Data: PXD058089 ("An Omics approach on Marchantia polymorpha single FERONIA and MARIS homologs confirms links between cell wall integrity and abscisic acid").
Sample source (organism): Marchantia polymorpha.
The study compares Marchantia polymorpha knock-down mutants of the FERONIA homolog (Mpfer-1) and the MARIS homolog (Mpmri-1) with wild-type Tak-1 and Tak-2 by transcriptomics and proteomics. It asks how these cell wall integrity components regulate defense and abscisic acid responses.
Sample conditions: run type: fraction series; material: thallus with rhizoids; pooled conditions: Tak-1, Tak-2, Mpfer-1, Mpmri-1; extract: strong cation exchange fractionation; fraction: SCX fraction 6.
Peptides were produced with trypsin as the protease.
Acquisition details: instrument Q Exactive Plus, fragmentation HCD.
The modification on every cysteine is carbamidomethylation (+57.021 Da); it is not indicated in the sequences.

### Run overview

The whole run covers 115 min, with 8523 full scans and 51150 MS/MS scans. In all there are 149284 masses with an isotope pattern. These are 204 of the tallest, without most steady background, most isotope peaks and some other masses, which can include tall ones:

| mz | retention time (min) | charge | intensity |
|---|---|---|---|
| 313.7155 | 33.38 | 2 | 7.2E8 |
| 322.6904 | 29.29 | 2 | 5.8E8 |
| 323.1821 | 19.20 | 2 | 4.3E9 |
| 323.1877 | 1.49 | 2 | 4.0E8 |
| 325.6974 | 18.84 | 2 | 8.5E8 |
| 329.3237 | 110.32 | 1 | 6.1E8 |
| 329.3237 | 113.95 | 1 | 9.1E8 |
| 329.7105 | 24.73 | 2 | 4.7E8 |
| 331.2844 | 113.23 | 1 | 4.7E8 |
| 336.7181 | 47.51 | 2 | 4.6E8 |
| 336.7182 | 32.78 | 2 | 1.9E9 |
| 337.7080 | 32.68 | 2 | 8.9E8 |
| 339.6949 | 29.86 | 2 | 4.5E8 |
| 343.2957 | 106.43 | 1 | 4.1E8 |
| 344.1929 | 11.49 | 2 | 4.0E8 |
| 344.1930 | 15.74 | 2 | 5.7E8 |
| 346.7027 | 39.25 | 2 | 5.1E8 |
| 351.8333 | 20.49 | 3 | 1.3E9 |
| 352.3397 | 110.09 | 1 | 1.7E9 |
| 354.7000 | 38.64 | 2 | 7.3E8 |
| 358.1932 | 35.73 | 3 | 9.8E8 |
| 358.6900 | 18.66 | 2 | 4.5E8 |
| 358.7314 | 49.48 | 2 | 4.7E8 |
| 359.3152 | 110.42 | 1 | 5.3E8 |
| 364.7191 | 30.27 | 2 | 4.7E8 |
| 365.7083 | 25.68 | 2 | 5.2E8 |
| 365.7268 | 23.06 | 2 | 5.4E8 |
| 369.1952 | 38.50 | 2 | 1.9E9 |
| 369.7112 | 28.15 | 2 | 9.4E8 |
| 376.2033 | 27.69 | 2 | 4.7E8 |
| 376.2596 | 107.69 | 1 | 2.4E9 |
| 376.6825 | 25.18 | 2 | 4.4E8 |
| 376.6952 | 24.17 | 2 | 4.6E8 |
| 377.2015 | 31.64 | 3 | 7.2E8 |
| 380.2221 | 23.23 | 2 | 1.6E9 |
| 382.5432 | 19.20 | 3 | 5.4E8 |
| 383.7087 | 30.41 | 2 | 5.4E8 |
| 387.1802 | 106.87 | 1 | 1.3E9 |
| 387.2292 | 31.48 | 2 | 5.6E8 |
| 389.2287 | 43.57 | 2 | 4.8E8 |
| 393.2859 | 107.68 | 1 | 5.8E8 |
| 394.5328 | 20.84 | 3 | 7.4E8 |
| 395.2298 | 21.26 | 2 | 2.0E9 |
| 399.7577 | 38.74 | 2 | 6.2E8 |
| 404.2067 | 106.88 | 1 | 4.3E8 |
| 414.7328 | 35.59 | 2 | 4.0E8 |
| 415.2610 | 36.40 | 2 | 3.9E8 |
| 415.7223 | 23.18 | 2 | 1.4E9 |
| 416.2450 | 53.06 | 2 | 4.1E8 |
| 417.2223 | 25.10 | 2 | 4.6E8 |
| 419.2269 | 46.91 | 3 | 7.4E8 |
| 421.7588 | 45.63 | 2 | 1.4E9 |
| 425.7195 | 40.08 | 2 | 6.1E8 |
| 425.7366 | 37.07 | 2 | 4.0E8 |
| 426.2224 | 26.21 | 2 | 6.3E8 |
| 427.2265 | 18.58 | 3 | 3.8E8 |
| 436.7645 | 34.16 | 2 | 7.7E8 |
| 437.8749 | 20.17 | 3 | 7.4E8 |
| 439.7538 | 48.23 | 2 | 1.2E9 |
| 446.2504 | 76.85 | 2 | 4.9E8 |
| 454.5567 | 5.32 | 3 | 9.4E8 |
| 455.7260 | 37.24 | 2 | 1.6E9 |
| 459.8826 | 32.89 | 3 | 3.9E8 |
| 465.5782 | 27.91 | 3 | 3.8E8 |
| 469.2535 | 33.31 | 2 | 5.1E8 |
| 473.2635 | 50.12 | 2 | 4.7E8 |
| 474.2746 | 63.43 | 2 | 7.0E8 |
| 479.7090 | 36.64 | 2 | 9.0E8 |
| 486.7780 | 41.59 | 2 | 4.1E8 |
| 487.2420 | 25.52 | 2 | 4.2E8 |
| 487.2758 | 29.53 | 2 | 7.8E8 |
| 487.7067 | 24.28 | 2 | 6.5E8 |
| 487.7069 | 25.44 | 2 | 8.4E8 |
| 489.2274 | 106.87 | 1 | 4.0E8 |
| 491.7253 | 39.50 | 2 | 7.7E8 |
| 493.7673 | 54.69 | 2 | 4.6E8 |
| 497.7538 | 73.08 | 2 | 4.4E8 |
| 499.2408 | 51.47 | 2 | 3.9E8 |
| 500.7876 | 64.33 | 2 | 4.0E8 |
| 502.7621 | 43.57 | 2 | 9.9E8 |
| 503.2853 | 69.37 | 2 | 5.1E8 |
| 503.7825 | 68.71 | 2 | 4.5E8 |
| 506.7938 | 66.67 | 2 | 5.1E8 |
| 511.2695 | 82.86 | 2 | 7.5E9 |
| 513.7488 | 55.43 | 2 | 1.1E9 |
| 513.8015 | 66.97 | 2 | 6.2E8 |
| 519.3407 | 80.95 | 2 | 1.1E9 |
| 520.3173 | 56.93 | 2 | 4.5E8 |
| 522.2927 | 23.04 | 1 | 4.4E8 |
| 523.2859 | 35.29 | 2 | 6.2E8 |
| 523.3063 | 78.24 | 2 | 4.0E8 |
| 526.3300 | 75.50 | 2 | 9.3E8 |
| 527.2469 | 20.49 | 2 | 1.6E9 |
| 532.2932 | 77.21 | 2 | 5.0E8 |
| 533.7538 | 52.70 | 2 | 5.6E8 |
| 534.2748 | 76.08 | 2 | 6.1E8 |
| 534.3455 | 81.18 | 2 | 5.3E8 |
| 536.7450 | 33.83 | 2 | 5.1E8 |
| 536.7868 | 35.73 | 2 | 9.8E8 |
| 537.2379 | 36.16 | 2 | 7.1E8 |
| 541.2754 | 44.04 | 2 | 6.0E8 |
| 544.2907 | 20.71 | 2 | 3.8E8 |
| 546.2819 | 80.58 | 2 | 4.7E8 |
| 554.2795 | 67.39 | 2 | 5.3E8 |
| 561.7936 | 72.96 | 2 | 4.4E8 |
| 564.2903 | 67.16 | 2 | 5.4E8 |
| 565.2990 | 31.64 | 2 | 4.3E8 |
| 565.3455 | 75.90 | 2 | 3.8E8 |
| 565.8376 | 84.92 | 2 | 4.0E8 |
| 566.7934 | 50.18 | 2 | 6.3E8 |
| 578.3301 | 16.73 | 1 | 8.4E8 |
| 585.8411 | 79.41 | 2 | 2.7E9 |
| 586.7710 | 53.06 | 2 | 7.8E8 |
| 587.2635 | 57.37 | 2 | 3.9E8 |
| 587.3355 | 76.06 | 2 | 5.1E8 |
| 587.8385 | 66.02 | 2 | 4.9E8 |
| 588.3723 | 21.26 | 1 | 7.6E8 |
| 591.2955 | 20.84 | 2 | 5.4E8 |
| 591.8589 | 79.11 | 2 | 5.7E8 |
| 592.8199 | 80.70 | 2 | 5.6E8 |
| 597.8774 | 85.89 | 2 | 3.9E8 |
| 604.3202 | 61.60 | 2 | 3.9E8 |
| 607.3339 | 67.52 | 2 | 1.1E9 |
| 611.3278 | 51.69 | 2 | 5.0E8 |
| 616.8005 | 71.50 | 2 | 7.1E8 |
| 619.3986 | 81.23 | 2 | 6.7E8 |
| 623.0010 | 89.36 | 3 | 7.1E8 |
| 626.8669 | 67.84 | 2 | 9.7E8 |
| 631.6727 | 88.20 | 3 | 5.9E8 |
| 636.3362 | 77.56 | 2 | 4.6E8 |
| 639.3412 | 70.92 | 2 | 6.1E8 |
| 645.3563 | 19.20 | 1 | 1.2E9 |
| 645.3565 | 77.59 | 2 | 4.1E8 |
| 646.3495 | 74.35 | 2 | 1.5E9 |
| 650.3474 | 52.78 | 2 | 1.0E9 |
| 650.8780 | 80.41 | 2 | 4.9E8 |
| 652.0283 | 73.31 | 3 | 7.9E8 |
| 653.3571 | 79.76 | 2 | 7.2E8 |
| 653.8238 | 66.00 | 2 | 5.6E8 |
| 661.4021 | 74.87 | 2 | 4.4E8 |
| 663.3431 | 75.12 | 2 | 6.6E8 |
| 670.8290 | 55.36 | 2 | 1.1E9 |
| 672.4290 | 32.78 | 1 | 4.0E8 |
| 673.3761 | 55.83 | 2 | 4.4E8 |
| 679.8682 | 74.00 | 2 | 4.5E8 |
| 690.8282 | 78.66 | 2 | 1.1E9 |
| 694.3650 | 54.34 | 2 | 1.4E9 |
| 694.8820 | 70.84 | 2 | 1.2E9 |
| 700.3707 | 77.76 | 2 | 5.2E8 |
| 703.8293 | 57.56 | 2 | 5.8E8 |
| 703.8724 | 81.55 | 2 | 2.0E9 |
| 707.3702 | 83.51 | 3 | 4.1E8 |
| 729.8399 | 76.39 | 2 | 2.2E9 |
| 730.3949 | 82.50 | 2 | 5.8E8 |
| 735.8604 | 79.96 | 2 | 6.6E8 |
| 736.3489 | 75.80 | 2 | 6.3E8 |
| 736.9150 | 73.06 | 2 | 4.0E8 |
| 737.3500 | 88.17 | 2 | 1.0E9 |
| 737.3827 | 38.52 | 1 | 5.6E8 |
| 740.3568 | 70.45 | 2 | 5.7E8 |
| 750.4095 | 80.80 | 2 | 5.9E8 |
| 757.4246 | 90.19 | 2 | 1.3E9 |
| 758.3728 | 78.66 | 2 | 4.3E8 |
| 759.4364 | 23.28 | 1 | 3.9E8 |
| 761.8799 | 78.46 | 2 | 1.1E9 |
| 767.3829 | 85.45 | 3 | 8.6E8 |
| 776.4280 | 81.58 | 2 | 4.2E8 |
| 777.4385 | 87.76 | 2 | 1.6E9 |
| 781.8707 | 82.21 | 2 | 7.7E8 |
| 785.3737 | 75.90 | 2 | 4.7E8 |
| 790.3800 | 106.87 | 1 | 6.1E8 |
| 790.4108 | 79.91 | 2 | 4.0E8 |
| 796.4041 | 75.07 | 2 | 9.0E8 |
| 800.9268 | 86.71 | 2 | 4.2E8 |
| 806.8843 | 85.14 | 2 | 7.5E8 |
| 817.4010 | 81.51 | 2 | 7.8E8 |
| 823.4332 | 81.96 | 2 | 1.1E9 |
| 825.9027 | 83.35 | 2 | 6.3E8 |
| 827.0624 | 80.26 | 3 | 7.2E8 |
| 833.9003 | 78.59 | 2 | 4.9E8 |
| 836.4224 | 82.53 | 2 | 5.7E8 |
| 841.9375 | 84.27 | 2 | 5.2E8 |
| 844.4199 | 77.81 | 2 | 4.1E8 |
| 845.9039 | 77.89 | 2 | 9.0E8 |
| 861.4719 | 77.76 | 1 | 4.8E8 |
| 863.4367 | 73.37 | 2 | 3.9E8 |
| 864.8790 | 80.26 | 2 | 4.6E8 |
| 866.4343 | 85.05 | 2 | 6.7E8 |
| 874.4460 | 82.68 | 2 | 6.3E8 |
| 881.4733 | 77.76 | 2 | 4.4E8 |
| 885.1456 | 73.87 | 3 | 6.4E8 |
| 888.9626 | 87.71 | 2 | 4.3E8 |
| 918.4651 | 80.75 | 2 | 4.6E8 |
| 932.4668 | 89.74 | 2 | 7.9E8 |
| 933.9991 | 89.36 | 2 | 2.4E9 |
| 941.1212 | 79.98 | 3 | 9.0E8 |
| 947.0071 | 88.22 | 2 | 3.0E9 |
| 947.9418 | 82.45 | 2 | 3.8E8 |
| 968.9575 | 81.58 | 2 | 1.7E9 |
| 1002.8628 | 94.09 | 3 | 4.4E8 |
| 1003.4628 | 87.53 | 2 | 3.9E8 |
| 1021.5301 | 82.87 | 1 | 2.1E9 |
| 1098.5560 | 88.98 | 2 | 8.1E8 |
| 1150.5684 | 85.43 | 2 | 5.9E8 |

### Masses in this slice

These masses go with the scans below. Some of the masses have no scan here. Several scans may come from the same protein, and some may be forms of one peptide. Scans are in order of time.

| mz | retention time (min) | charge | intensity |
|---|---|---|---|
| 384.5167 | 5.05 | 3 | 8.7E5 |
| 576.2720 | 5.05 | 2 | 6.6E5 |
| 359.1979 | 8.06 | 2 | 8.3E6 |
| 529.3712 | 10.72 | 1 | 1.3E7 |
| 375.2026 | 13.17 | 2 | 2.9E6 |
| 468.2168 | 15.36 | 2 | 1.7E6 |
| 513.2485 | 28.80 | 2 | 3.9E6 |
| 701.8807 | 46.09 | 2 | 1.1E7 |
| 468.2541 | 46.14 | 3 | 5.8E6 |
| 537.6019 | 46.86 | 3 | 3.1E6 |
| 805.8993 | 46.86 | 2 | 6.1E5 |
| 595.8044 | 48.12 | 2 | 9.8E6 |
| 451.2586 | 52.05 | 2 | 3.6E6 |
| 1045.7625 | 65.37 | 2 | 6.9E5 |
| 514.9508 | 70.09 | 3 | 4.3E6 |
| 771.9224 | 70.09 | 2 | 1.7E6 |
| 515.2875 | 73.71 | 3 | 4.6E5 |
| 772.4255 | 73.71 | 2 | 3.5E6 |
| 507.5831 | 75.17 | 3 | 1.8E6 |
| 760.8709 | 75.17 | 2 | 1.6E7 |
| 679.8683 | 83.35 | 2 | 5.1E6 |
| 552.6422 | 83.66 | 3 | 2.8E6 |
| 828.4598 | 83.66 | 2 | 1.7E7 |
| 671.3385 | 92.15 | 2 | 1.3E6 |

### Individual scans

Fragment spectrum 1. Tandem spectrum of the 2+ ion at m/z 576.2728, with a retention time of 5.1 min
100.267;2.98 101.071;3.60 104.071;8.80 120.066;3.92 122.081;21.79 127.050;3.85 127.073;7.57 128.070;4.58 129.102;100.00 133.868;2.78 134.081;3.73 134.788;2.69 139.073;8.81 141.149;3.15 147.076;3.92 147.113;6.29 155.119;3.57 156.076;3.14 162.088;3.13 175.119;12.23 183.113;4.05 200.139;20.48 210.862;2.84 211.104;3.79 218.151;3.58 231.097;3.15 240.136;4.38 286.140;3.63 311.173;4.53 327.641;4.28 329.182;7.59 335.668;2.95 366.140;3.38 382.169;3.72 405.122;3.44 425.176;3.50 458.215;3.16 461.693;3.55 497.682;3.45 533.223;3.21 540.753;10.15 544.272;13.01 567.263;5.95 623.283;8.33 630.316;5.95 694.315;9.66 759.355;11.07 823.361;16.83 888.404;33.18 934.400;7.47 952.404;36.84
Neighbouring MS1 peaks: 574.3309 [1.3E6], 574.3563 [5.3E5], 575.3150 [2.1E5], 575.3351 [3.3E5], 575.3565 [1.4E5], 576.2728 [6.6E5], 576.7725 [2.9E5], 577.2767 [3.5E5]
Proposed sequence: AKEEATM(ox)AER (confidence 99%)
Source protein: GB1/RHD3-type G domain-containing protein (Mp_5g01230, A0AAF6BDQ5)
Fragment ions: 175.119 -> y1 | 183.113 -> b2-NH3 | 200.139 -> b2 | 311.173 -> b3-H2O | 329.182 -> b3 | 540.753 -> y9²⁺ | 544.272 -> precursor-CH4SO²⁺ | 567.263 -> precursor-H2O²⁺ | 623.283 -> y5 | 630.316 -> b6 | 694.315 -> y6 | 823.361 -> y7 | 888.404 -> y8-CH4SO | 934.400 -> y8-H2O | 952.404 -> y8

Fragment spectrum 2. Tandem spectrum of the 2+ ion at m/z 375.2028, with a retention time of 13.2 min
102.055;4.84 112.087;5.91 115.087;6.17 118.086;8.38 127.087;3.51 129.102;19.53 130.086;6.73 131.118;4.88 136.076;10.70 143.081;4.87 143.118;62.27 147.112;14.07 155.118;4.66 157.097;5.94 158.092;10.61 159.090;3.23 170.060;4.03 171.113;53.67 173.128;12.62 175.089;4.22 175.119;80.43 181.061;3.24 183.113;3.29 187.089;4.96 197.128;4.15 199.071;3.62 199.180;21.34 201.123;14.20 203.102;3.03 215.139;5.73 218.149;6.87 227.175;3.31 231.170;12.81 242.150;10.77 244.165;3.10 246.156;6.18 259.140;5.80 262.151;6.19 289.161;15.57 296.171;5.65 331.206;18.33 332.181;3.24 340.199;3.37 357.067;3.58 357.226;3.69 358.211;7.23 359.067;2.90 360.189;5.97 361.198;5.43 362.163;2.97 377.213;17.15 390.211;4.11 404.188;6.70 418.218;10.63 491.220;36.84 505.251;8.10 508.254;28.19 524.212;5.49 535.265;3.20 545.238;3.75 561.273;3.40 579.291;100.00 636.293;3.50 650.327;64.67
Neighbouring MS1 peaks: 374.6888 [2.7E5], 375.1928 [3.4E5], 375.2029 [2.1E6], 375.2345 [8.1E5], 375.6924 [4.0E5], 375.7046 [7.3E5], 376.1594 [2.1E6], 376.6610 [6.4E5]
Proposed sequence: VAAMTTR (confidence 98%)
Source protein: GB1/RHD3-type G domain-containing protein (Mp_5g01230, A0AAF6BDQ5)
Fragment ions: 112.087 -> R-NH3 immonium | 115.087 -> AA-CO internal | 143.081 -> AA internal | 143.118 -> a2 | 158.092 -> y1-NH3 | 171.113 -> b2 | 175.119 -> y1 | 203.102 -> TT internal | 242.150 -> b3 | 259.140 -> y2-NH3 | 360.189 -> y3-NH3 | 377.213 -> y3 | 508.254 -> y4 | 579.291 -> y5 | 650.327 -> y6

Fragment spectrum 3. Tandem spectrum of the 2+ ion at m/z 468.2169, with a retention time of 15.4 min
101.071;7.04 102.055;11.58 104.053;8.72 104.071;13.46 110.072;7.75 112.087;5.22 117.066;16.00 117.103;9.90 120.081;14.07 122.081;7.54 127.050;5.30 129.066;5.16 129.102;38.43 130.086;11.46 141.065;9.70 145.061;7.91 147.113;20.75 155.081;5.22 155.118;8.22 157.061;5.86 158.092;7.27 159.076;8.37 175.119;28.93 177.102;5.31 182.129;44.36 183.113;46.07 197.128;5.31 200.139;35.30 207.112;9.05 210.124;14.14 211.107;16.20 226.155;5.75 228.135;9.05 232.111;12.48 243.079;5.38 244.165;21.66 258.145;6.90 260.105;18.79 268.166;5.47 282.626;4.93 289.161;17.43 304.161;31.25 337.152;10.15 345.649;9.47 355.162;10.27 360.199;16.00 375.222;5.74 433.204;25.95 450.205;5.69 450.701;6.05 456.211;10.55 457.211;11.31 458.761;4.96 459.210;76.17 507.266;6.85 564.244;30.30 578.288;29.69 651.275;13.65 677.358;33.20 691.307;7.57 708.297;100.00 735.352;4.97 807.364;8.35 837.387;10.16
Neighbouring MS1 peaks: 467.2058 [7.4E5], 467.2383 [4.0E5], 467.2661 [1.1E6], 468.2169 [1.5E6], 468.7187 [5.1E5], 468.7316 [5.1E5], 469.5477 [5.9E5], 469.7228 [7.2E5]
Proposed sequence: QVGSMEER (confidence 99%)
Source protein: GB1/RHD3-type G domain-containing protein (Mp_5g01230, A0AAF6BDQ5)
Fragment ions: 101.071 -> a1 | 102.055 -> E immonium | 104.053 -> M immonium | 112.087 -> R-NH3 immonium | 117.066 -> GS-CO internal | 127.050 -> GS-H2O internal | 145.061 -> GS internal | 158.092 -> y1-NH3 | 175.119 -> y1 | 200.139 -> a2 | 210.124 -> b2-H2O | 211.107 -> b2-NH3 | 228.135 -> b2 | 282.626 -> y4²⁺ | 304.161 -> y2 | 345.649 -> y6-H2O²⁺ | 355.162 -> b4-NH3 | 433.204 -> y3 | 459.210 -> precursor-H2O²⁺ | 564.244 -> y4 | 651.275 -> y5 | 708.297 -> y6 | 807.364 -> y7

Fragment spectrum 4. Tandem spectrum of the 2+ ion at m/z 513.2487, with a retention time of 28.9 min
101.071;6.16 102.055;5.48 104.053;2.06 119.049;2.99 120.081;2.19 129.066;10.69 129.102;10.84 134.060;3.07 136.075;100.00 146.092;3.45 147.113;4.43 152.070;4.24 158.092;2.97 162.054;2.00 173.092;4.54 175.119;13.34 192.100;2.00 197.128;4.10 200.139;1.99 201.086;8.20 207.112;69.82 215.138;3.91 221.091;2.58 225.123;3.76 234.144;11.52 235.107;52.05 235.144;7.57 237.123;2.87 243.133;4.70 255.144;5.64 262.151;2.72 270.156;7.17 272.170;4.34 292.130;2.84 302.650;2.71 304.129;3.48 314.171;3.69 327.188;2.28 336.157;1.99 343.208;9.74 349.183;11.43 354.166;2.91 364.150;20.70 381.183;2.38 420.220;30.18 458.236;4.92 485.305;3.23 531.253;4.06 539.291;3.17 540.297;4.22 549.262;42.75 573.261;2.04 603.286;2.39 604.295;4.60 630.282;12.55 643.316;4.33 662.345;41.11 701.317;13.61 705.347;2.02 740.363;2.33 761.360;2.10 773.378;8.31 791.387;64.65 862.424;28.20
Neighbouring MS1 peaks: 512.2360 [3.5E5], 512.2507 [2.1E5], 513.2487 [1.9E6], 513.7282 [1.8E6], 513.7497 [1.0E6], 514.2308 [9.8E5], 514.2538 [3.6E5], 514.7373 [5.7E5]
Proposed sequence: YAELEASSR (confidence 99%)
Source protein: GB1/RHD3-type G domain-containing protein (Mp_5g01230, A0AAF6BDQ5)
Fragment ions: 102.055 -> E immonium | 136.075 -> Y immonium | 158.092 -> y1-NH3 | 173.092 -> AE-CO internal | 175.119 -> y1 | 201.086 -> AE internal | 207.112 -> a2 | 215.138 -> EL-CO internal | 225.123 -> EL-H2O internal | 235.107 -> b2 | 243.133 -> EL internal | 262.151 -> y2 | 314.171 -> AEL internal | 336.157 -> a3 | 349.183 -> y3 | 364.150 -> b3 | 420.220 -> y4 | 531.253 -> y5-H2O | 549.262 -> y5 | 662.345 -> y6 | 773.378 -> y7-H2O | 791.387 -> y7 | 862.424 -> y8

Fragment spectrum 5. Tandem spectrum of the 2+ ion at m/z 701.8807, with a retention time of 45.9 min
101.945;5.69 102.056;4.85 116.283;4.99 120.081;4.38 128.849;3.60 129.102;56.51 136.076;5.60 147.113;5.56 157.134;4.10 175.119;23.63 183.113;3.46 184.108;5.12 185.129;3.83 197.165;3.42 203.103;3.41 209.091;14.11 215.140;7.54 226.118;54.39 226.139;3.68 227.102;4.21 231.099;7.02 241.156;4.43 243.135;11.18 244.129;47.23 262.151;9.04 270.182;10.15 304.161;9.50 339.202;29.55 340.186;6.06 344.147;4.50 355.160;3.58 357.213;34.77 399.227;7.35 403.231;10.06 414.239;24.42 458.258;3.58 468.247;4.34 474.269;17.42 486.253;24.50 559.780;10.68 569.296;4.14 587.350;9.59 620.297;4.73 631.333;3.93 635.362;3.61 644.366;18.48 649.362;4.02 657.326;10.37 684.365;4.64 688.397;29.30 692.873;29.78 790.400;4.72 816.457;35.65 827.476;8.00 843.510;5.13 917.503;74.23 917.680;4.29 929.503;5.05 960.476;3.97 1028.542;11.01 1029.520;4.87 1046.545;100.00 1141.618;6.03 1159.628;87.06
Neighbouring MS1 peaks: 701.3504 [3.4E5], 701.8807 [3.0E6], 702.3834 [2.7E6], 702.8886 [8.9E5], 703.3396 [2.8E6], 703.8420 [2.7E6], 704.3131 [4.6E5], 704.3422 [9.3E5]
Proposed sequence: DKLETQTLAVER (confidence 99%)
Source protein: GB1/RHD3-type G domain-containing protein (Mp_5g01230, A0AAF6BDQ5)
Fragment ions: 102.056 -> E immonium | 157.134 -> LA-CO internal | 175.119 -> y1 | 185.129 -> LA internal | 203.103 -> ET-CO internal | 215.140 -> TL internal | 226.118 -> b2-H2O | 227.102 -> b2-NH3 | 231.099 -> ET internal | 243.135 -> LE internal | 244.129 -> b2 | 304.161 -> y2 | 339.202 -> b3-H2O | 340.186 -> b3-NH3 | 357.213 -> b3 | 403.231 -> y3 | 458.258 -> a4 | 468.247 -> b4-H2O | 474.269 -> y4 | 486.253 -> b4 | 569.296 -> b5-H2O | 587.350 -> y5 | 635.362 -> y11-H2O²⁺ | 644.366 -> y11²⁺ | 688.397 -> y6 | 692.873 -> precursor-H2O²⁺ | 816.457 -> y7 | 917.503 -> y8 | 1028.542 -> y9-H2O | 1029.520 -> y9-NH3 | 1046.545 -> y9 | 1141.618 -> y10-H2O | 1159.628 -> y10

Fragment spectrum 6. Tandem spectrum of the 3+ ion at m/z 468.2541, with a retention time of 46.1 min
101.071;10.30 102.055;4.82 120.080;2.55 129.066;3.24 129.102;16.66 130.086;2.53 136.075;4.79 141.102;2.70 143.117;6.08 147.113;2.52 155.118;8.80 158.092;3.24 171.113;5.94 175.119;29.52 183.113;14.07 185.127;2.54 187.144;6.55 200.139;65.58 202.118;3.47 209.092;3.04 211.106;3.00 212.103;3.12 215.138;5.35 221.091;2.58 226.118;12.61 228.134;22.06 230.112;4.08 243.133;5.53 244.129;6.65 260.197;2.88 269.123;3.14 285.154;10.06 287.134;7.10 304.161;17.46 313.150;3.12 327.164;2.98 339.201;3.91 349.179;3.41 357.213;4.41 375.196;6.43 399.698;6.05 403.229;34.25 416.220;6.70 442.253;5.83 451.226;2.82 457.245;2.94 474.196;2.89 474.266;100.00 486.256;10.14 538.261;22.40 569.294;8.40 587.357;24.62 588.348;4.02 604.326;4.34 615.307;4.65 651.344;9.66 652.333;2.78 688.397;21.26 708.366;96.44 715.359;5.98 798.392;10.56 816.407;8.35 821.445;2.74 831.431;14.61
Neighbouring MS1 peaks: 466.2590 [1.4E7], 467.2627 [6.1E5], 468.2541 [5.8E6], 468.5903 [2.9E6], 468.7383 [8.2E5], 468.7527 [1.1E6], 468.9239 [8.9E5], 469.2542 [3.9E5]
Same neutral mass as scan 5, in a different charge state and at about the same time. Recurring here: scan 5's b2, b3, b4, y1, y2, y3, y4 and y6.
Proposed sequence: DKLETQTLAVER (confidence 99%)
Source protein: GB1/RHD3-type G domain-containing protein (Mp_5g01230, A0AAF6BDQ5)
Fragment ions: 101.071 -> Q immonium | 102.055 -> E immonium | 143.117 -> AV-CO internal | 158.092 -> y1-NH3 | 171.113 -> AV internal | 175.119 -> y1 | 185.127 -> LA internal | 187.144 -> TL-CO internal | 202.118 -> y3²⁺ | 212.103 -> TQ-H2O internal | 215.138 -> TL internal | 226.118 -> b2-H2O | 230.112 -> TQ internal | 243.133 -> LE internal | 244.129 -> b2 | 287.134 -> y2-NH3 | 304.161 -> y2 | 339.201 -> b3-H2O | 349.179 -> b6-H2O²⁺ | 357.213 -> b3 | 399.698 -> b7-H2O²⁺ | 403.229 -> y3 | 474.266 -> y4 | 486.256 -> b4 | 569.294 -> b5-H2O | 688.397 -> y6 | 715.359 -> b6 | 798.392 -> b7-H2O | 816.407 -> b7

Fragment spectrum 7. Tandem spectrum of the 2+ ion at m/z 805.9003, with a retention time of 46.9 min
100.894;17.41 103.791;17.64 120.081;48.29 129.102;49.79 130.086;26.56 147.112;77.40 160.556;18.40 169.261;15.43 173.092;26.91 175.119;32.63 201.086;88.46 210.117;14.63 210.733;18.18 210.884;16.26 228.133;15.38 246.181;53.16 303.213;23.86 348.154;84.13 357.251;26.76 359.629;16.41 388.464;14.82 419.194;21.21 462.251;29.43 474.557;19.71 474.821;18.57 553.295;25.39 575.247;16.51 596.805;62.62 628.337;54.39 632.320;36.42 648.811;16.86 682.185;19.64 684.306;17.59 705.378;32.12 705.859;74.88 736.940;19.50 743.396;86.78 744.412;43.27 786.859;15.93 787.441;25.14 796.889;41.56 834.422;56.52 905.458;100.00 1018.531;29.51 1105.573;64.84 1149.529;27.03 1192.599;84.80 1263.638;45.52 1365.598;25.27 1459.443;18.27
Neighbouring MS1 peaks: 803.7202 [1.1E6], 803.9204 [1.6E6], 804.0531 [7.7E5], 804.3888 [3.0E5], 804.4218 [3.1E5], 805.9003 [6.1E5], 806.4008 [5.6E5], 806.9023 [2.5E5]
Proposed sequence: AEFASSIAEKDSEVK (confidence 99%)
Source protein: GB1/RHD3-type G domain-containing protein (Mp_5g01230, A0AAF6BDQ5)
Fragment ions: 120.081 -> F immonium | 129.102 -> y1-H2O | 130.086 -> y1-NH3 | 147.112 -> y1 | 173.092 -> a2 | 201.086 -> b2 | 246.181 -> y2 | 348.154 -> b3 | 419.194 -> b4 | 462.251 -> y4 | 553.295 -> y10²⁺ | 575.247 -> b6-H2O | 596.805 -> y11²⁺ | 632.320 -> y12²⁺ | 705.378 -> y6 | 705.859 -> y13²⁺ | 796.889 -> precursor-H2O²⁺ | 834.422 -> y7 | 905.458 -> y8 | 1018.531 -> y9 | 1105.573 -> y10 | 1149.529 -> b11 | 1192.599 -> y11 | 1263.638 -> y12 | 1365.598 -> b13

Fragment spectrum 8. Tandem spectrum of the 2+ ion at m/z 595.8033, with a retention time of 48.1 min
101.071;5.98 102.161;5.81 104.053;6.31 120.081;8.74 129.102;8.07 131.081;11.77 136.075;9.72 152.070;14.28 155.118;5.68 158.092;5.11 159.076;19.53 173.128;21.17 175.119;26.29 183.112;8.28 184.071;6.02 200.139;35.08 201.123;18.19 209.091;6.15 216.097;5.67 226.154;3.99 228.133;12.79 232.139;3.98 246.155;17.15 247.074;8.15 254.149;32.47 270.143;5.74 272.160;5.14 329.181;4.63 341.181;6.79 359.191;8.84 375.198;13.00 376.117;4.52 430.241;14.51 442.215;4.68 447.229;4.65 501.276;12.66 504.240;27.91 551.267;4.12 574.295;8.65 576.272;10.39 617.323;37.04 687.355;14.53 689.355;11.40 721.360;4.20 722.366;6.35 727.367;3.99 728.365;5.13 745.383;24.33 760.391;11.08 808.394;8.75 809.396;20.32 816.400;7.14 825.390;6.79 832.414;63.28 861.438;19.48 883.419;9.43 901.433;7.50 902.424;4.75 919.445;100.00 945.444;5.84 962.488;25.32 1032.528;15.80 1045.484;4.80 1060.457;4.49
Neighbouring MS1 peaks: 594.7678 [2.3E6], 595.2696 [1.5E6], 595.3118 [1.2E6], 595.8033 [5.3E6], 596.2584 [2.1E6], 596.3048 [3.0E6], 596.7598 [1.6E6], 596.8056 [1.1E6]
Proposed sequence: ASLSSQLEEAR (confidence 99%)
Source protein: GB1/RHD3-type G domain-containing protein (Mp_5g01230, A0AAF6BDQ5)
Fragment ions: 101.071 -> Q immonium | 131.081 -> a2 | 158.092 -> y1-NH3 | 159.076 -> b2 | 173.128 -> SL-CO internal | 175.119 -> y1 | 183.112 -> SL-H2O internal | 201.123 -> SL internal | 216.097 -> SQ internal | 246.155 -> y2 | 254.149 -> b3-H2O | 272.160 -> b3 | 329.181 -> SQL internal | 341.181 -> b4-H2O | 359.191 -> b4 | 375.198 -> y3 | 504.240 -> y4 | 617.323 -> y5 | 727.367 -> y6-H2O | 745.383 -> y6 | 816.400 -> b8 | 832.414 -> y7 | 901.433 -> y8-H2O | 902.424 -> y8-NH3 | 919.445 -> y8 | 945.444 -> b9 | 1032.528 -> y9
Likely interfering peptide: MDEEWAPASR/2 at m/z 596.26, with 247.074 -> b2 | 376.117 -> b3 | 430.241 -> y4 | 501.276 -> y5 | 687.355 -> y6

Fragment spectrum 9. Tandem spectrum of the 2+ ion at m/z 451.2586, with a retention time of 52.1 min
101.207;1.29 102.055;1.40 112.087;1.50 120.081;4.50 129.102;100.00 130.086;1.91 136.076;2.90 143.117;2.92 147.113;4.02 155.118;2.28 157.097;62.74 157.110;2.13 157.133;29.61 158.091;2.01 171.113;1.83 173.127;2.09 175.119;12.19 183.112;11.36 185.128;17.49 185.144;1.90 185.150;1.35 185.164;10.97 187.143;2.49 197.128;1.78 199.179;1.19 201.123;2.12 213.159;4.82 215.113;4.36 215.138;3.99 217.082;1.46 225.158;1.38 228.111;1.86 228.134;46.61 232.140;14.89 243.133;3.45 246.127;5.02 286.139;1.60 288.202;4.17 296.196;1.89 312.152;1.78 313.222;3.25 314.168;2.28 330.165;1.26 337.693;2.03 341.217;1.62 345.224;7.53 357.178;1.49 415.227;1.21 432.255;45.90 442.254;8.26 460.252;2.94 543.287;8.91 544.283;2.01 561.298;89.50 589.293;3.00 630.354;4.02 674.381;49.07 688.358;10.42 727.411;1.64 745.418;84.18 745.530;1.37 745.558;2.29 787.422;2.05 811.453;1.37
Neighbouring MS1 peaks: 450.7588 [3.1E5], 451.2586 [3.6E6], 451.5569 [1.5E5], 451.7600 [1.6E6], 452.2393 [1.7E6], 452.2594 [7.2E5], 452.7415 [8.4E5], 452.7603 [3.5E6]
Proposed sequence: GVALESLGR (confidence 99%)
Source protein: Cytochrome c-type biogenesis protein H TPR domain-containing protein (AXG93_2528s1230, A0A176WNM6)
Fragment ions: 102.055 -> E immonium | 112.087 -> R-NH3 immonium | 129.102 -> a2 | 143.117 -> VA-CO internal | 157.097 -> b2 | 157.110 -> y1-H2O | 157.133 -> AL-CO internal | 158.091 -> y1-NH3 | 171.113 -> VA internal | 173.127 -> SL-CO internal | 175.119 -> y1 | 183.112 -> SL-H2O internal | 185.128 -> AL internal | 201.123 -> SL internal | 215.113 -> y2-NH3 | 215.138 -> LE-CO internal | 217.082 -> ES internal | 228.134 -> b3 | 232.140 -> y2 | 243.133 -> LE internal | 312.152 -> LES-H2O internal | 313.222 -> a4 | 314.168 -> ALE internal | 330.165 -> LES internal | 337.693 -> y6²⁺ | 341.217 -> b4 | 345.224 -> y3 | 415.227 -> y4-NH3 | 432.255 -> y4 | 442.254 -> precursor-H2O²⁺ | 543.287 -> y5-H2O | 561.298 -> y5 | 674.381 -> y6 | 745.418 -> y7

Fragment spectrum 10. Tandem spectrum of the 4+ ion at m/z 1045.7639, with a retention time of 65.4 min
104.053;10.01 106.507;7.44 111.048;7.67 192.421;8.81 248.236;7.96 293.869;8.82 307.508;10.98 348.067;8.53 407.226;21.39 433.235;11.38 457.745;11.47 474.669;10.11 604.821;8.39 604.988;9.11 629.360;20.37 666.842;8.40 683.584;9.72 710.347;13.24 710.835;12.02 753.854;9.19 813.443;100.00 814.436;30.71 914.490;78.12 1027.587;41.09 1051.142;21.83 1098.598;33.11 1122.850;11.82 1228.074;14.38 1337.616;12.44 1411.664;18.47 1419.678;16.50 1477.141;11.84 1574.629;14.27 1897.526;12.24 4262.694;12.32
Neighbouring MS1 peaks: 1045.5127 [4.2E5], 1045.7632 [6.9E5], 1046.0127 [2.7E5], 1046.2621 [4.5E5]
Proposed sequence: AKVEETTTSSVTNASPSNVQHTTTTTM(ox)MQAITPSPVTGQK with an M+2 precursor (confidence 30%); or AKVEETTTSSVTNASPSNVQHTTTTTMM(ox)QAITPSPVTGQK with an M+2 precursor (confidence 25%)
Source protein: GB1/RHD3-type G domain-containing protein (Mp_5g01230, A0AAF6BDQ5), if the peptide is right
Fragment ions, assuming the first: 104.053 -> M immonium | 407.226 -> y8²⁺ | 433.235 -> y4 | 457.745 -> y9²⁺ | 604.821 -> y12-H2O²⁺ | 629.360 -> y6 | 710.347 -> b14²⁺ | 753.854 -> b15²⁺ | 813.443 -> y8 | 914.490 -> y9 | 1027.587 -> y10 | 1051.142 -> b30³⁺ | 1098.598 -> y11 | 1228.074 -> b24-NH3²⁺ | 1337.616 -> b26²⁺ | 1419.678 -> b14

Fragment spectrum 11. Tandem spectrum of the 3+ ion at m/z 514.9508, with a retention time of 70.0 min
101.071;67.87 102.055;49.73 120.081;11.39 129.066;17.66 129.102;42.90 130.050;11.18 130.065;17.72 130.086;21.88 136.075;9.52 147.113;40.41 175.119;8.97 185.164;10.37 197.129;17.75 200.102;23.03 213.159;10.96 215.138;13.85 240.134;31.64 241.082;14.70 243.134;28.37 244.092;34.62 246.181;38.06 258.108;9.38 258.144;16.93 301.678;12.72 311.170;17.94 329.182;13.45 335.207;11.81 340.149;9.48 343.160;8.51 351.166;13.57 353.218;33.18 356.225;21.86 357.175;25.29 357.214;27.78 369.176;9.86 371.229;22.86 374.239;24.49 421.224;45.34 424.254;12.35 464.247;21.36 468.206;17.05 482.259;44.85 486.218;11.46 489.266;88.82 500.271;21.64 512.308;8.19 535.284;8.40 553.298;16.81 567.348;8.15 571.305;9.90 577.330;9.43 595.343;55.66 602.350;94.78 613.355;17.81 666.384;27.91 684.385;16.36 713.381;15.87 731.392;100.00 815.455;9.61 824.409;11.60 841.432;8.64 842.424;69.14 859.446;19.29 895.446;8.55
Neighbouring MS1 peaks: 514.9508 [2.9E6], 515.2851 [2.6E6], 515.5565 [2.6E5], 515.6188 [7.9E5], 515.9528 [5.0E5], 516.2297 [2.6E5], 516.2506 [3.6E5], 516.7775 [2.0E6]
Proposed sequence: EKIELAQELDQVK (confidence 99%)
Source protein: GB1/RHD3-type G domain-containing protein (Mp_5g01230, A0AAF6BDQ5)
Fragment ions: 101.071 -> Q immonium | 102.055 -> a1 | 129.102 -> y1-H2O | 130.086 -> y1-NH3 | 147.113 -> y1 | 200.102 -> AQ internal | 215.138 -> IE-CO internal | 240.134 -> b2-H2O | 243.134 -> IE internal | 244.092 -> DQ internal | 246.181 -> y2 | 258.108 -> QE internal | 258.144 -> b2 | 301.678 -> y5²⁺ | 343.160 -> DQV internal | 353.218 -> b3-H2O | 357.175 -> LDQ internal | 357.214 -> y3-NH3 | 371.229 -> b3 | 374.239 -> y3 | 421.224 -> y7-H2O²⁺ | 482.259 -> b4-H2O | 486.218 -> QELD internal | 489.266 -> y4 | 500.271 -> b4 | 595.343 -> b5-H2O | 602.350 -> y5 | 613.355 -> b5 | 666.384 -> b6-H2O | 684.385 -> b6 | 713.381 -> y6-H2O | 731.392 -> y6 | 842.424 -> y7-NH3 | 859.446 -> y7

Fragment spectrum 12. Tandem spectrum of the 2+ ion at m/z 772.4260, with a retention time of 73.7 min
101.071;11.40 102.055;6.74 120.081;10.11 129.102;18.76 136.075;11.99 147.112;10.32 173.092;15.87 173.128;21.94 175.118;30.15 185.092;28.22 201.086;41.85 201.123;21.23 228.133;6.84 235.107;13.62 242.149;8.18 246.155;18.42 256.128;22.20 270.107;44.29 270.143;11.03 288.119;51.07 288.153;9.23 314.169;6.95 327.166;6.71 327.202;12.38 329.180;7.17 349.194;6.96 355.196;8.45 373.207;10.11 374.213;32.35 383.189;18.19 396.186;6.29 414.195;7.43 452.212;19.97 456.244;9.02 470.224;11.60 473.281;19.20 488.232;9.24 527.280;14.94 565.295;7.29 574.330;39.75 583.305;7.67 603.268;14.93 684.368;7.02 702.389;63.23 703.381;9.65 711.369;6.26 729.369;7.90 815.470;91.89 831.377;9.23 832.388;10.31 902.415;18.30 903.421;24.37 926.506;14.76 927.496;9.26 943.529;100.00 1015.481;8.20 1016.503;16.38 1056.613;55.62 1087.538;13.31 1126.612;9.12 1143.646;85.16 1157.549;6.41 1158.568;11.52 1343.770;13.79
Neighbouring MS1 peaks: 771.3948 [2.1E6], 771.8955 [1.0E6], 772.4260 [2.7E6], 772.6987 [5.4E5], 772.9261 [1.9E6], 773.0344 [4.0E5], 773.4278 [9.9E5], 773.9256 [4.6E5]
Proposed sequence: AESLSLQLQTVQAR (confidence 99%)
Source protein: GB1/RHD3-type G domain-containing protein (Mp_5g01230, A0AAF6BDQ5)
Fragment ions: 101.071 -> Q immonium | 102.055 -> E immonium | 173.092 -> a2 | 173.128 -> SL-CO internal | 175.118 -> y1 | 201.086 -> b2 | 201.123 -> SL internal | 228.133 -> VQ internal | 242.149 -> LQ internal | 246.155 -> y2 | 270.107 -> b3-H2O | 270.143 -> SLS-H2O internal | 288.119 -> b3 | 288.153 -> SLS internal | 329.180 -> SLQ internal | 374.213 -> y3 | 383.189 -> b4-H2O | 470.224 -> b5-H2O | 473.281 -> y4 | 488.232 -> b5 | 574.330 -> y5 | 583.305 -> b6-H2O | 702.389 -> y6 | 711.369 -> b7-H2O | 729.369 -> b7 | 815.470 -> y7 | 926.506 -> y8-NH3 | 943.529 -> y8 | 1056.613 -> y9 | 1126.612 -> y10-NH3 | 1143.646 -> y10 | 1343.770 -> y12
Likely interfering peptide: AAIEAAIAEVPESDR/2 at m/z 771.40, with 456.244 -> b5 | 527.280 -> b6 | 603.268 -> y5 | 831.377 -> y7 | 902.415 -> y8

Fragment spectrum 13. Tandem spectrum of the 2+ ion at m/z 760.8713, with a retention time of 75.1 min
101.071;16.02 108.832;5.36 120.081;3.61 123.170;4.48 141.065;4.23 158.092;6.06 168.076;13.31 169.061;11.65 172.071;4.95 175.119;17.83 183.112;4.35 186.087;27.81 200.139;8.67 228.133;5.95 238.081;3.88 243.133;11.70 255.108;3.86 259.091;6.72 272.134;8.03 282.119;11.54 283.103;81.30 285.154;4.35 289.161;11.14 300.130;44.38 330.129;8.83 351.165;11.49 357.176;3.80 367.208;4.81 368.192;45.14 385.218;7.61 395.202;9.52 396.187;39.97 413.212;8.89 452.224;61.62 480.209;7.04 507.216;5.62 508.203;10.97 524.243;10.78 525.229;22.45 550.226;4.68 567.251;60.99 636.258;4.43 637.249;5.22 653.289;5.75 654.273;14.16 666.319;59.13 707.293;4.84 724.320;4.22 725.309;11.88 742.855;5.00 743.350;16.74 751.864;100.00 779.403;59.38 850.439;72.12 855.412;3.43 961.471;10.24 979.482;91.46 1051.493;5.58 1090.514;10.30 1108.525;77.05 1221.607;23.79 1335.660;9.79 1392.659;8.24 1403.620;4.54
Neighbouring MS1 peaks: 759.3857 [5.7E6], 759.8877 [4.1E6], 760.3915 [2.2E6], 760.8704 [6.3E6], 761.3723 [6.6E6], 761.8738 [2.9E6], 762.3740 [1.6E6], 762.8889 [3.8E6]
Proposed sequence: QGNLEEALVDYNR (confidence 99%)
Source protein: Cytochrome c-type biogenesis protein H TPR domain-containing protein (AXG93_2528s1230, A0A176WNM6)
Fragment ions: 101.071 -> a1 | 158.092 -> a2 | 168.076 -> b2-H2O | 169.061 -> b2-NH3 | 172.071 -> GN internal | 175.119 -> y1 | 186.087 -> b2 | 200.139 -> NL-CO internal | 228.133 -> NL internal | 243.133 -> LE internal | 259.091 -> EE internal | 272.134 -> a3 | 282.119 -> b3-H2O | 283.103 -> b3-NH3 | 285.154 -> GNL internal | 289.161 -> y2 | 300.130 -> b3 | 330.129 -> EEA internal | 357.176 -> NLE internal | 385.218 -> a4 | 395.202 -> b4-H2O | 396.187 -> b4-NH3 | 413.212 -> b4 | 452.224 -> y3 | 524.243 -> b5-H2O | 525.229 -> b5-NH3 | 550.226 -> y4-NH3 | 567.251 -> y4 | 653.289 -> b6-H2O | 654.273 -> b6-NH3 | 666.319 -> y5 | 724.320 -> b7-H2O | 725.309 -> b7-NH3 | 751.864 -> precursor-H2O²⁺ | 779.403 -> y6 | 850.439 -> y7 | 855.412 -> b8 | 961.471 -> y8-H2O | 979.482 -> y8 | 1090.514 -> y9-H2O | 1108.525 -> y9 | 1221.607 -> y10 | 1335.660 -> y11

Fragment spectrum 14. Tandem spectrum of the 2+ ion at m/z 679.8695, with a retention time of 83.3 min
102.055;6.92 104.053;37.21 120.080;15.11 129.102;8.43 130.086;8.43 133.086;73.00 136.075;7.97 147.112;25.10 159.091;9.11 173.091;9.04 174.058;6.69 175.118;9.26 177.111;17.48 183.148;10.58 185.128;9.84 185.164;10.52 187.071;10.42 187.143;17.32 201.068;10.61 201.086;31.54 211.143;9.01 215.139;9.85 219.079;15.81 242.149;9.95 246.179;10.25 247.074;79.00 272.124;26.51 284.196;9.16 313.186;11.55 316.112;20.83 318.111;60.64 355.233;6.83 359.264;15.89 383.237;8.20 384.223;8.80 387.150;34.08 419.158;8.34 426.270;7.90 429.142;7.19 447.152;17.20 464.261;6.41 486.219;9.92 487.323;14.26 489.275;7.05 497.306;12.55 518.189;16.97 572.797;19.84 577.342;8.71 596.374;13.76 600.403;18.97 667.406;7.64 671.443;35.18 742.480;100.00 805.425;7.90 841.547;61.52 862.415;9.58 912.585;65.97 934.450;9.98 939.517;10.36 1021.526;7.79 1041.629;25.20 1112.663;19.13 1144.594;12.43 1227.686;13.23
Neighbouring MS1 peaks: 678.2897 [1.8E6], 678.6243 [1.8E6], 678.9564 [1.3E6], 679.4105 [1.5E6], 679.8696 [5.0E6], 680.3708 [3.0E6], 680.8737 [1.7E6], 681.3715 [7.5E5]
Proposed sequence: MDAEAVAALQLVK (confidence 99%)
Source protein: GB1/RHD3-type G domain-containing protein (Mp_5g01230, A0AAF6BDQ5)
Fragment ions: 102.055 -> E immonium | 104.053 -> M immonium | 129.102 -> y1-H2O | 130.086 -> y1-NH3 | 147.112 -> y1 | 173.091 -> AE-CO internal | 185.128 -> AL internal | 187.071 -> DA internal | 201.086 -> AE internal | 219.079 -> a2 | 242.149 -> LQ internal | 246.179 -> y2 | 247.074 -> b2 | 272.124 -> AEA internal | 313.186 -> ALQ internal | 316.112 -> DAE internal | 318.111 -> b3 | 355.233 -> LQL internal | 359.264 -> y3 | 384.223 -> AALQ internal | 387.150 -> DAEA internal | 419.158 -> a4 | 426.270 -> ALQL internal | 429.142 -> b4-H2O | 447.152 -> b4 | 487.323 -> y4 | 518.189 -> b5 | 600.403 -> y5 | 671.443 -> y6 | 742.480 -> y7 | 841.547 -> y8 | 912.585 -> y9 | 1041.629 -> y10 | 1112.663 -> y11 | 1227.686 -> y12

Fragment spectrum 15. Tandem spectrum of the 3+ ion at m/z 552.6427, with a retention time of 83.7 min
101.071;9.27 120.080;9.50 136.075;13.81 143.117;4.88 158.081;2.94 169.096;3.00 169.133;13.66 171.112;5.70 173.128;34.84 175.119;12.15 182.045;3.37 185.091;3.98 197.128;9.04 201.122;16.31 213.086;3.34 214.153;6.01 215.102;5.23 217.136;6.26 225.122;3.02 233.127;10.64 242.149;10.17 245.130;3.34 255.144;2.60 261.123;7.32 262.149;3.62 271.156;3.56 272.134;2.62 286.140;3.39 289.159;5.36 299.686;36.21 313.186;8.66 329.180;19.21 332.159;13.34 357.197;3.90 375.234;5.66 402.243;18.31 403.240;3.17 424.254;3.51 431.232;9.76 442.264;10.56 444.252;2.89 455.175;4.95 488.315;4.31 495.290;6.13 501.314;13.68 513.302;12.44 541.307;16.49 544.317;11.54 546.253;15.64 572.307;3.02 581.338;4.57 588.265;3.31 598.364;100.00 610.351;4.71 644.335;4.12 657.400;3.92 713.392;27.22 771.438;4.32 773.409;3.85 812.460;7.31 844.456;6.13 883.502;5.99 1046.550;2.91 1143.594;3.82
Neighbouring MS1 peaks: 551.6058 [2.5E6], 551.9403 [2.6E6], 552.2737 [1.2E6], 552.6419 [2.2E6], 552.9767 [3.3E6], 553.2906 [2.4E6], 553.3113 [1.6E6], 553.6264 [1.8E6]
Proposed sequence: SIQLAPYAVDPVLNR (confidence 99%)
Source protein: Cytochrome c-type biogenesis protein H TPR domain-containing protein (AXG93_2528s1230, A0A176WNM6)
Fragment ions: 101.071 -> Q immonium | 136.075 -> Y immonium | 143.117 -> AV-CO internal | 169.096 -> AP internal | 169.133 -> PV-CO internal | 171.112 -> AV internal | 173.128 -> a2 | 175.119 -> y1 | 185.091 -> DP-CO internal | 197.128 -> PV internal | 201.122 -> b2 | 213.086 -> DP internal | 214.153 -> IQ-CO internal | 215.102 -> VD internal | 233.127 -> PY-CO internal | 242.149 -> IQ internal | 261.123 -> PY internal | 272.134 -> y2-NH3 | 286.140 -> AVD internal | 289.159 -> y2 | 299.686 -> y5²⁺ | 313.186 -> QLA internal | 329.180 -> b3 | 332.159 -> APY internal | 357.197 -> y6²⁺ | 402.243 -> y3 | 424.254 -> b4-H2O | 442.264 -> b4 | 495.290 -> b5-H2O | 501.314 -> y4 | 513.302 -> b5 | 546.253 -> PYAVD internal | 572.307 -> y10²⁺ | 581.338 -> y5-NH3 | 598.364 -> y5 | 610.351 -> b6 | 713.392 -> y6 | 773.409 -> b7 | 812.460 -> y7 | 844.456 -> b8 | 883.502 -> y8 | 1046.550 -> y9 | 1143.594 -> y10
Likely interfering peptide: LMDLDPTTNLLQQR/3 at m/z 553.29, with 245.130 -> b2 | 431.232 -> y3 | 544.317 -> y4 | 588.265 -> b5 | 657.400 -> y5

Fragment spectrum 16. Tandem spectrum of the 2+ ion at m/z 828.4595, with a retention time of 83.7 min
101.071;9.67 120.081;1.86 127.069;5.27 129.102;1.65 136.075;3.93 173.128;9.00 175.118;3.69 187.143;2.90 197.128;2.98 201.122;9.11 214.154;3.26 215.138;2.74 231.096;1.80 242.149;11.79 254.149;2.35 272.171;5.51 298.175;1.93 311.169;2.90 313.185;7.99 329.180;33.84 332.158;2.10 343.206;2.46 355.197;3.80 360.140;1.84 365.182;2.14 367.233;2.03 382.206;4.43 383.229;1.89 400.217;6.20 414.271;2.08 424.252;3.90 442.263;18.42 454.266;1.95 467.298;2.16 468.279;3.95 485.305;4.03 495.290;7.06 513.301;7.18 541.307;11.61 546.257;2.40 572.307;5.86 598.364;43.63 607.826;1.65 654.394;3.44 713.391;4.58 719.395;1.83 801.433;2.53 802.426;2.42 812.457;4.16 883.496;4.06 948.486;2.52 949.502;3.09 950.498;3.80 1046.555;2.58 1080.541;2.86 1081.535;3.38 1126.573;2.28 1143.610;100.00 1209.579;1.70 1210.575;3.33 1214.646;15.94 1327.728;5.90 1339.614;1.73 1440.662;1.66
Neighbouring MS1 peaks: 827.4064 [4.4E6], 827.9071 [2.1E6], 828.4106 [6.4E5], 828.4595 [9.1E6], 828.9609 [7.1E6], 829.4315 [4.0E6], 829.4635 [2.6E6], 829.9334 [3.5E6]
The same neutral mass as scan 15, at another charge and at about the same time. Shared peaks include that scan's y1, y5, y6, y7, y8, y9, y10 and y10²⁺.
Proposed sequence: SIQLAPYAVDPVLNR (confidence 99%)
Source protein: Cytochrome c-type biogenesis protein H TPR domain-containing protein (AXG93_2528s1230, A0A176WNM6)
Fragment ions: 101.071 -> Q immonium | 136.075 -> Y immonium | 173.128 -> a2 | 175.118 -> y1 | 197.128 -> PV internal | 201.122 -> b2 | 214.154 -> IQ-CO internal | 242.149 -> IQ internal | 311.169 -> b3-H2O | 313.185 -> QLA internal | 329.180 -> b3 | 332.158 -> APY internal | 414.271 -> a4 | 424.252 -> b4-H2O | 442.263 -> b4 | 485.305 -> a5 | 495.290 -> b5-H2O | 513.301 -> b5 | 572.307 -> y10²⁺ | 598.364 -> y5 | 607.826 -> y11²⁺ | 713.391 -> y6 | 719.395 -> y13-H2O²⁺ | 812.457 -> y7 | 883.496 -> y8 | 1046.555 -> y9 | 1126.573 -> y10-NH3 | 1143.610 -> y10 | 1214.646 -> y11 | 1327.728 -> y12

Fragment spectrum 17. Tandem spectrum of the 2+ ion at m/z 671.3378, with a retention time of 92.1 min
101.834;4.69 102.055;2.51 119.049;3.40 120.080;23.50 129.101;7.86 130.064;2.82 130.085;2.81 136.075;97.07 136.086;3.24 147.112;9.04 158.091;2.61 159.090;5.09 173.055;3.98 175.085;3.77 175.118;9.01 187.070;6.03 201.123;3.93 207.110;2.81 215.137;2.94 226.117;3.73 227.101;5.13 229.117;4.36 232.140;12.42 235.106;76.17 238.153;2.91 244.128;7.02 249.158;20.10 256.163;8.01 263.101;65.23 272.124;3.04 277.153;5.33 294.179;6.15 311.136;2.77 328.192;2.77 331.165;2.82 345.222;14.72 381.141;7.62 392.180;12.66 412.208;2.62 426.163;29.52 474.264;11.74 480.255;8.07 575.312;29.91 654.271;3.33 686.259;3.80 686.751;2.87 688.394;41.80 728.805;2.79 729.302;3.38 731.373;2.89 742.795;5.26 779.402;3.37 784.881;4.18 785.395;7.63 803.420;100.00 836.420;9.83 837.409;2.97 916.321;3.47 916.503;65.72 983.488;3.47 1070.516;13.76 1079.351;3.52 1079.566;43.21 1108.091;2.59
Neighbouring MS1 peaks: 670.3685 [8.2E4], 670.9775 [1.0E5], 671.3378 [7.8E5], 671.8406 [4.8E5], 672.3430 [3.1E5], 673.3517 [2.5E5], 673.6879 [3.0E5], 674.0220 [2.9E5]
Proposed sequence: DFYLDLTELGR (confidence 99%)
Source protein: GB1/RHD3-type G domain-containing protein (Mp_5g01230, A0AAF6BDQ5)
Fragment ions: 102.055 -> E immonium | 120.080 -> F immonium | 136.075 -> Y immonium | 158.091 -> y1-NH3 | 175.118 -> y1 | 201.123 -> LD-CO internal | 215.137 -> LT internal | 229.117 -> LD internal | 232.140 -> y2 | 235.106 -> a2 | 249.158 -> YL-CO internal | 263.101 -> b2 | 277.153 -> YL internal | 311.136 -> FY internal | 328.192 -> y3-NH3 | 345.222 -> y3 | 392.180 -> YLD internal | 426.163 -> b3 | 474.264 -> y4 | 575.312 -> y5 | 654.271 -> b5 | 688.394 -> y6 | 803.420 -> y7 | 916.503 -> y8 | 1079.566 -> y9

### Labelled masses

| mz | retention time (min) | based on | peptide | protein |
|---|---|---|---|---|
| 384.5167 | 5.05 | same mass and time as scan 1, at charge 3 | AKEEATM(ox)AER | GB1/RHD3-type G domain-containing protein (A0AAF6BDQ5) |
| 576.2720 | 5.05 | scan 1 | AKEEATM(ox)AER | GB1/RHD3-type G domain-containing protein (A0AAF6BDQ5) |
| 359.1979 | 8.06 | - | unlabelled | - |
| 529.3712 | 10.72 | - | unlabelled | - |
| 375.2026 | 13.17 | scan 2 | VAAMTTR | GB1/RHD3-type G domain-containing protein (A0AAF6BDQ5) |
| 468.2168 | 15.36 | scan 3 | QVGSMEER | GB1/RHD3-type G domain-containing protein (A0AAF6BDQ5) |
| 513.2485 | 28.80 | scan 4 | YAELEASSR | GB1/RHD3-type G domain-containing protein (A0AAF6BDQ5) |
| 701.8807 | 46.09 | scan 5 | DKLETQTLAVER | GB1/RHD3-type G domain-containing protein (A0AAF6BDQ5) |
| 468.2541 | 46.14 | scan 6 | DKLETQTLAVER | GB1/RHD3-type G domain-containing protein (A0AAF6BDQ5) |
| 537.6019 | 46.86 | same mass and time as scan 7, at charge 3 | AEFASSIAEKDSEVK | GB1/RHD3-type G domain-containing protein (A0AAF6BDQ5) |
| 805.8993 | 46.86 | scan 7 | AEFASSIAEKDSEVK | GB1/RHD3-type G domain-containing protein (A0AAF6BDQ5) |
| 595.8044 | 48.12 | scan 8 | ASLSSQLEEAR | GB1/RHD3-type G domain-containing protein (A0AAF6BDQ5) |
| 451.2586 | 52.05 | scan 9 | GVALESLGR | Cytochrome c-type biogenesis protein H TPR domain-containing protein (A0A176WNM6) |
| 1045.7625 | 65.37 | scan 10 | AKVEETTTSSVTNASPSNVQHTTTTTM(ox)MQAITPSPVTGQK with an M+2 precursor (only a guess) | GB1/RHD3-type G domain-containing protein (A0AAF6BDQ5), if the peptide is right |
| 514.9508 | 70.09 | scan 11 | EKIELAQELDQVK | GB1/RHD3-type G domain-containing protein (A0AAF6BDQ5) |
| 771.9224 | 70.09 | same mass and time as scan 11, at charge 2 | EKIELAQELDQVK | GB1/RHD3-type G domain-containing protein (A0AAF6BDQ5) |
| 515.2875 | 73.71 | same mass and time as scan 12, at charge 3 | AESLSLQLQTVQAR | GB1/RHD3-type G domain-containing protein (A0AAF6BDQ5) |
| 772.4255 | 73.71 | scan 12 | AESLSLQLQTVQAR | GB1/RHD3-type G domain-containing protein (A0AAF6BDQ5) |
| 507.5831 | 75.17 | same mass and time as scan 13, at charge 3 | QGNLEEALVDYNR | Cytochrome c-type biogenesis protein H TPR domain-containing protein (A0A176WNM6) |
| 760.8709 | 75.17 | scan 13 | QGNLEEALVDYNR | Cytochrome c-type biogenesis protein H TPR domain-containing protein (A0A176WNM6) |
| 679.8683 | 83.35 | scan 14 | MDAEAVAALQLVK | GB1/RHD3-type G domain-containing protein (A0AAF6BDQ5) |
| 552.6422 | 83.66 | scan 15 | SIQLAPYAVDPVLNR | Cytochrome c-type biogenesis protein H TPR domain-containing protein (A0A176WNM6) |
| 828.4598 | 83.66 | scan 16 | SIQLAPYAVDPVLNR | Cytochrome c-type biogenesis protein H TPR domain-containing protein (A0A176WNM6) |
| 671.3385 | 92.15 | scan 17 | DFYLDLTELGR | GB1/RHD3-type G domain-containing protein (A0AAF6BDQ5) |

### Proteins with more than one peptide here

- Scans 1, 2, 3, 4, 5, 6, 7, 8, 11, 12, 14 and 17: 11 peptides of GB1/RHD3-type G domain-containing protein (Mp_5g01230, A0AAF6BDQ5). These scans cover residues 71-83, 230-240, 455-462, 596-606, 703-717, 730-736, 824-845, 862-883 and 934-947 of its 1095 residues. Scan 10 may belong here too.
- Scans 9, 13, 15 and 16: 3 peptides of Cytochrome c-type biogenesis protein H TPR domain-containing protein (AXG93_2528s1230, A0A176WNM6). These scans cover residues 271-307 of its 457 residues.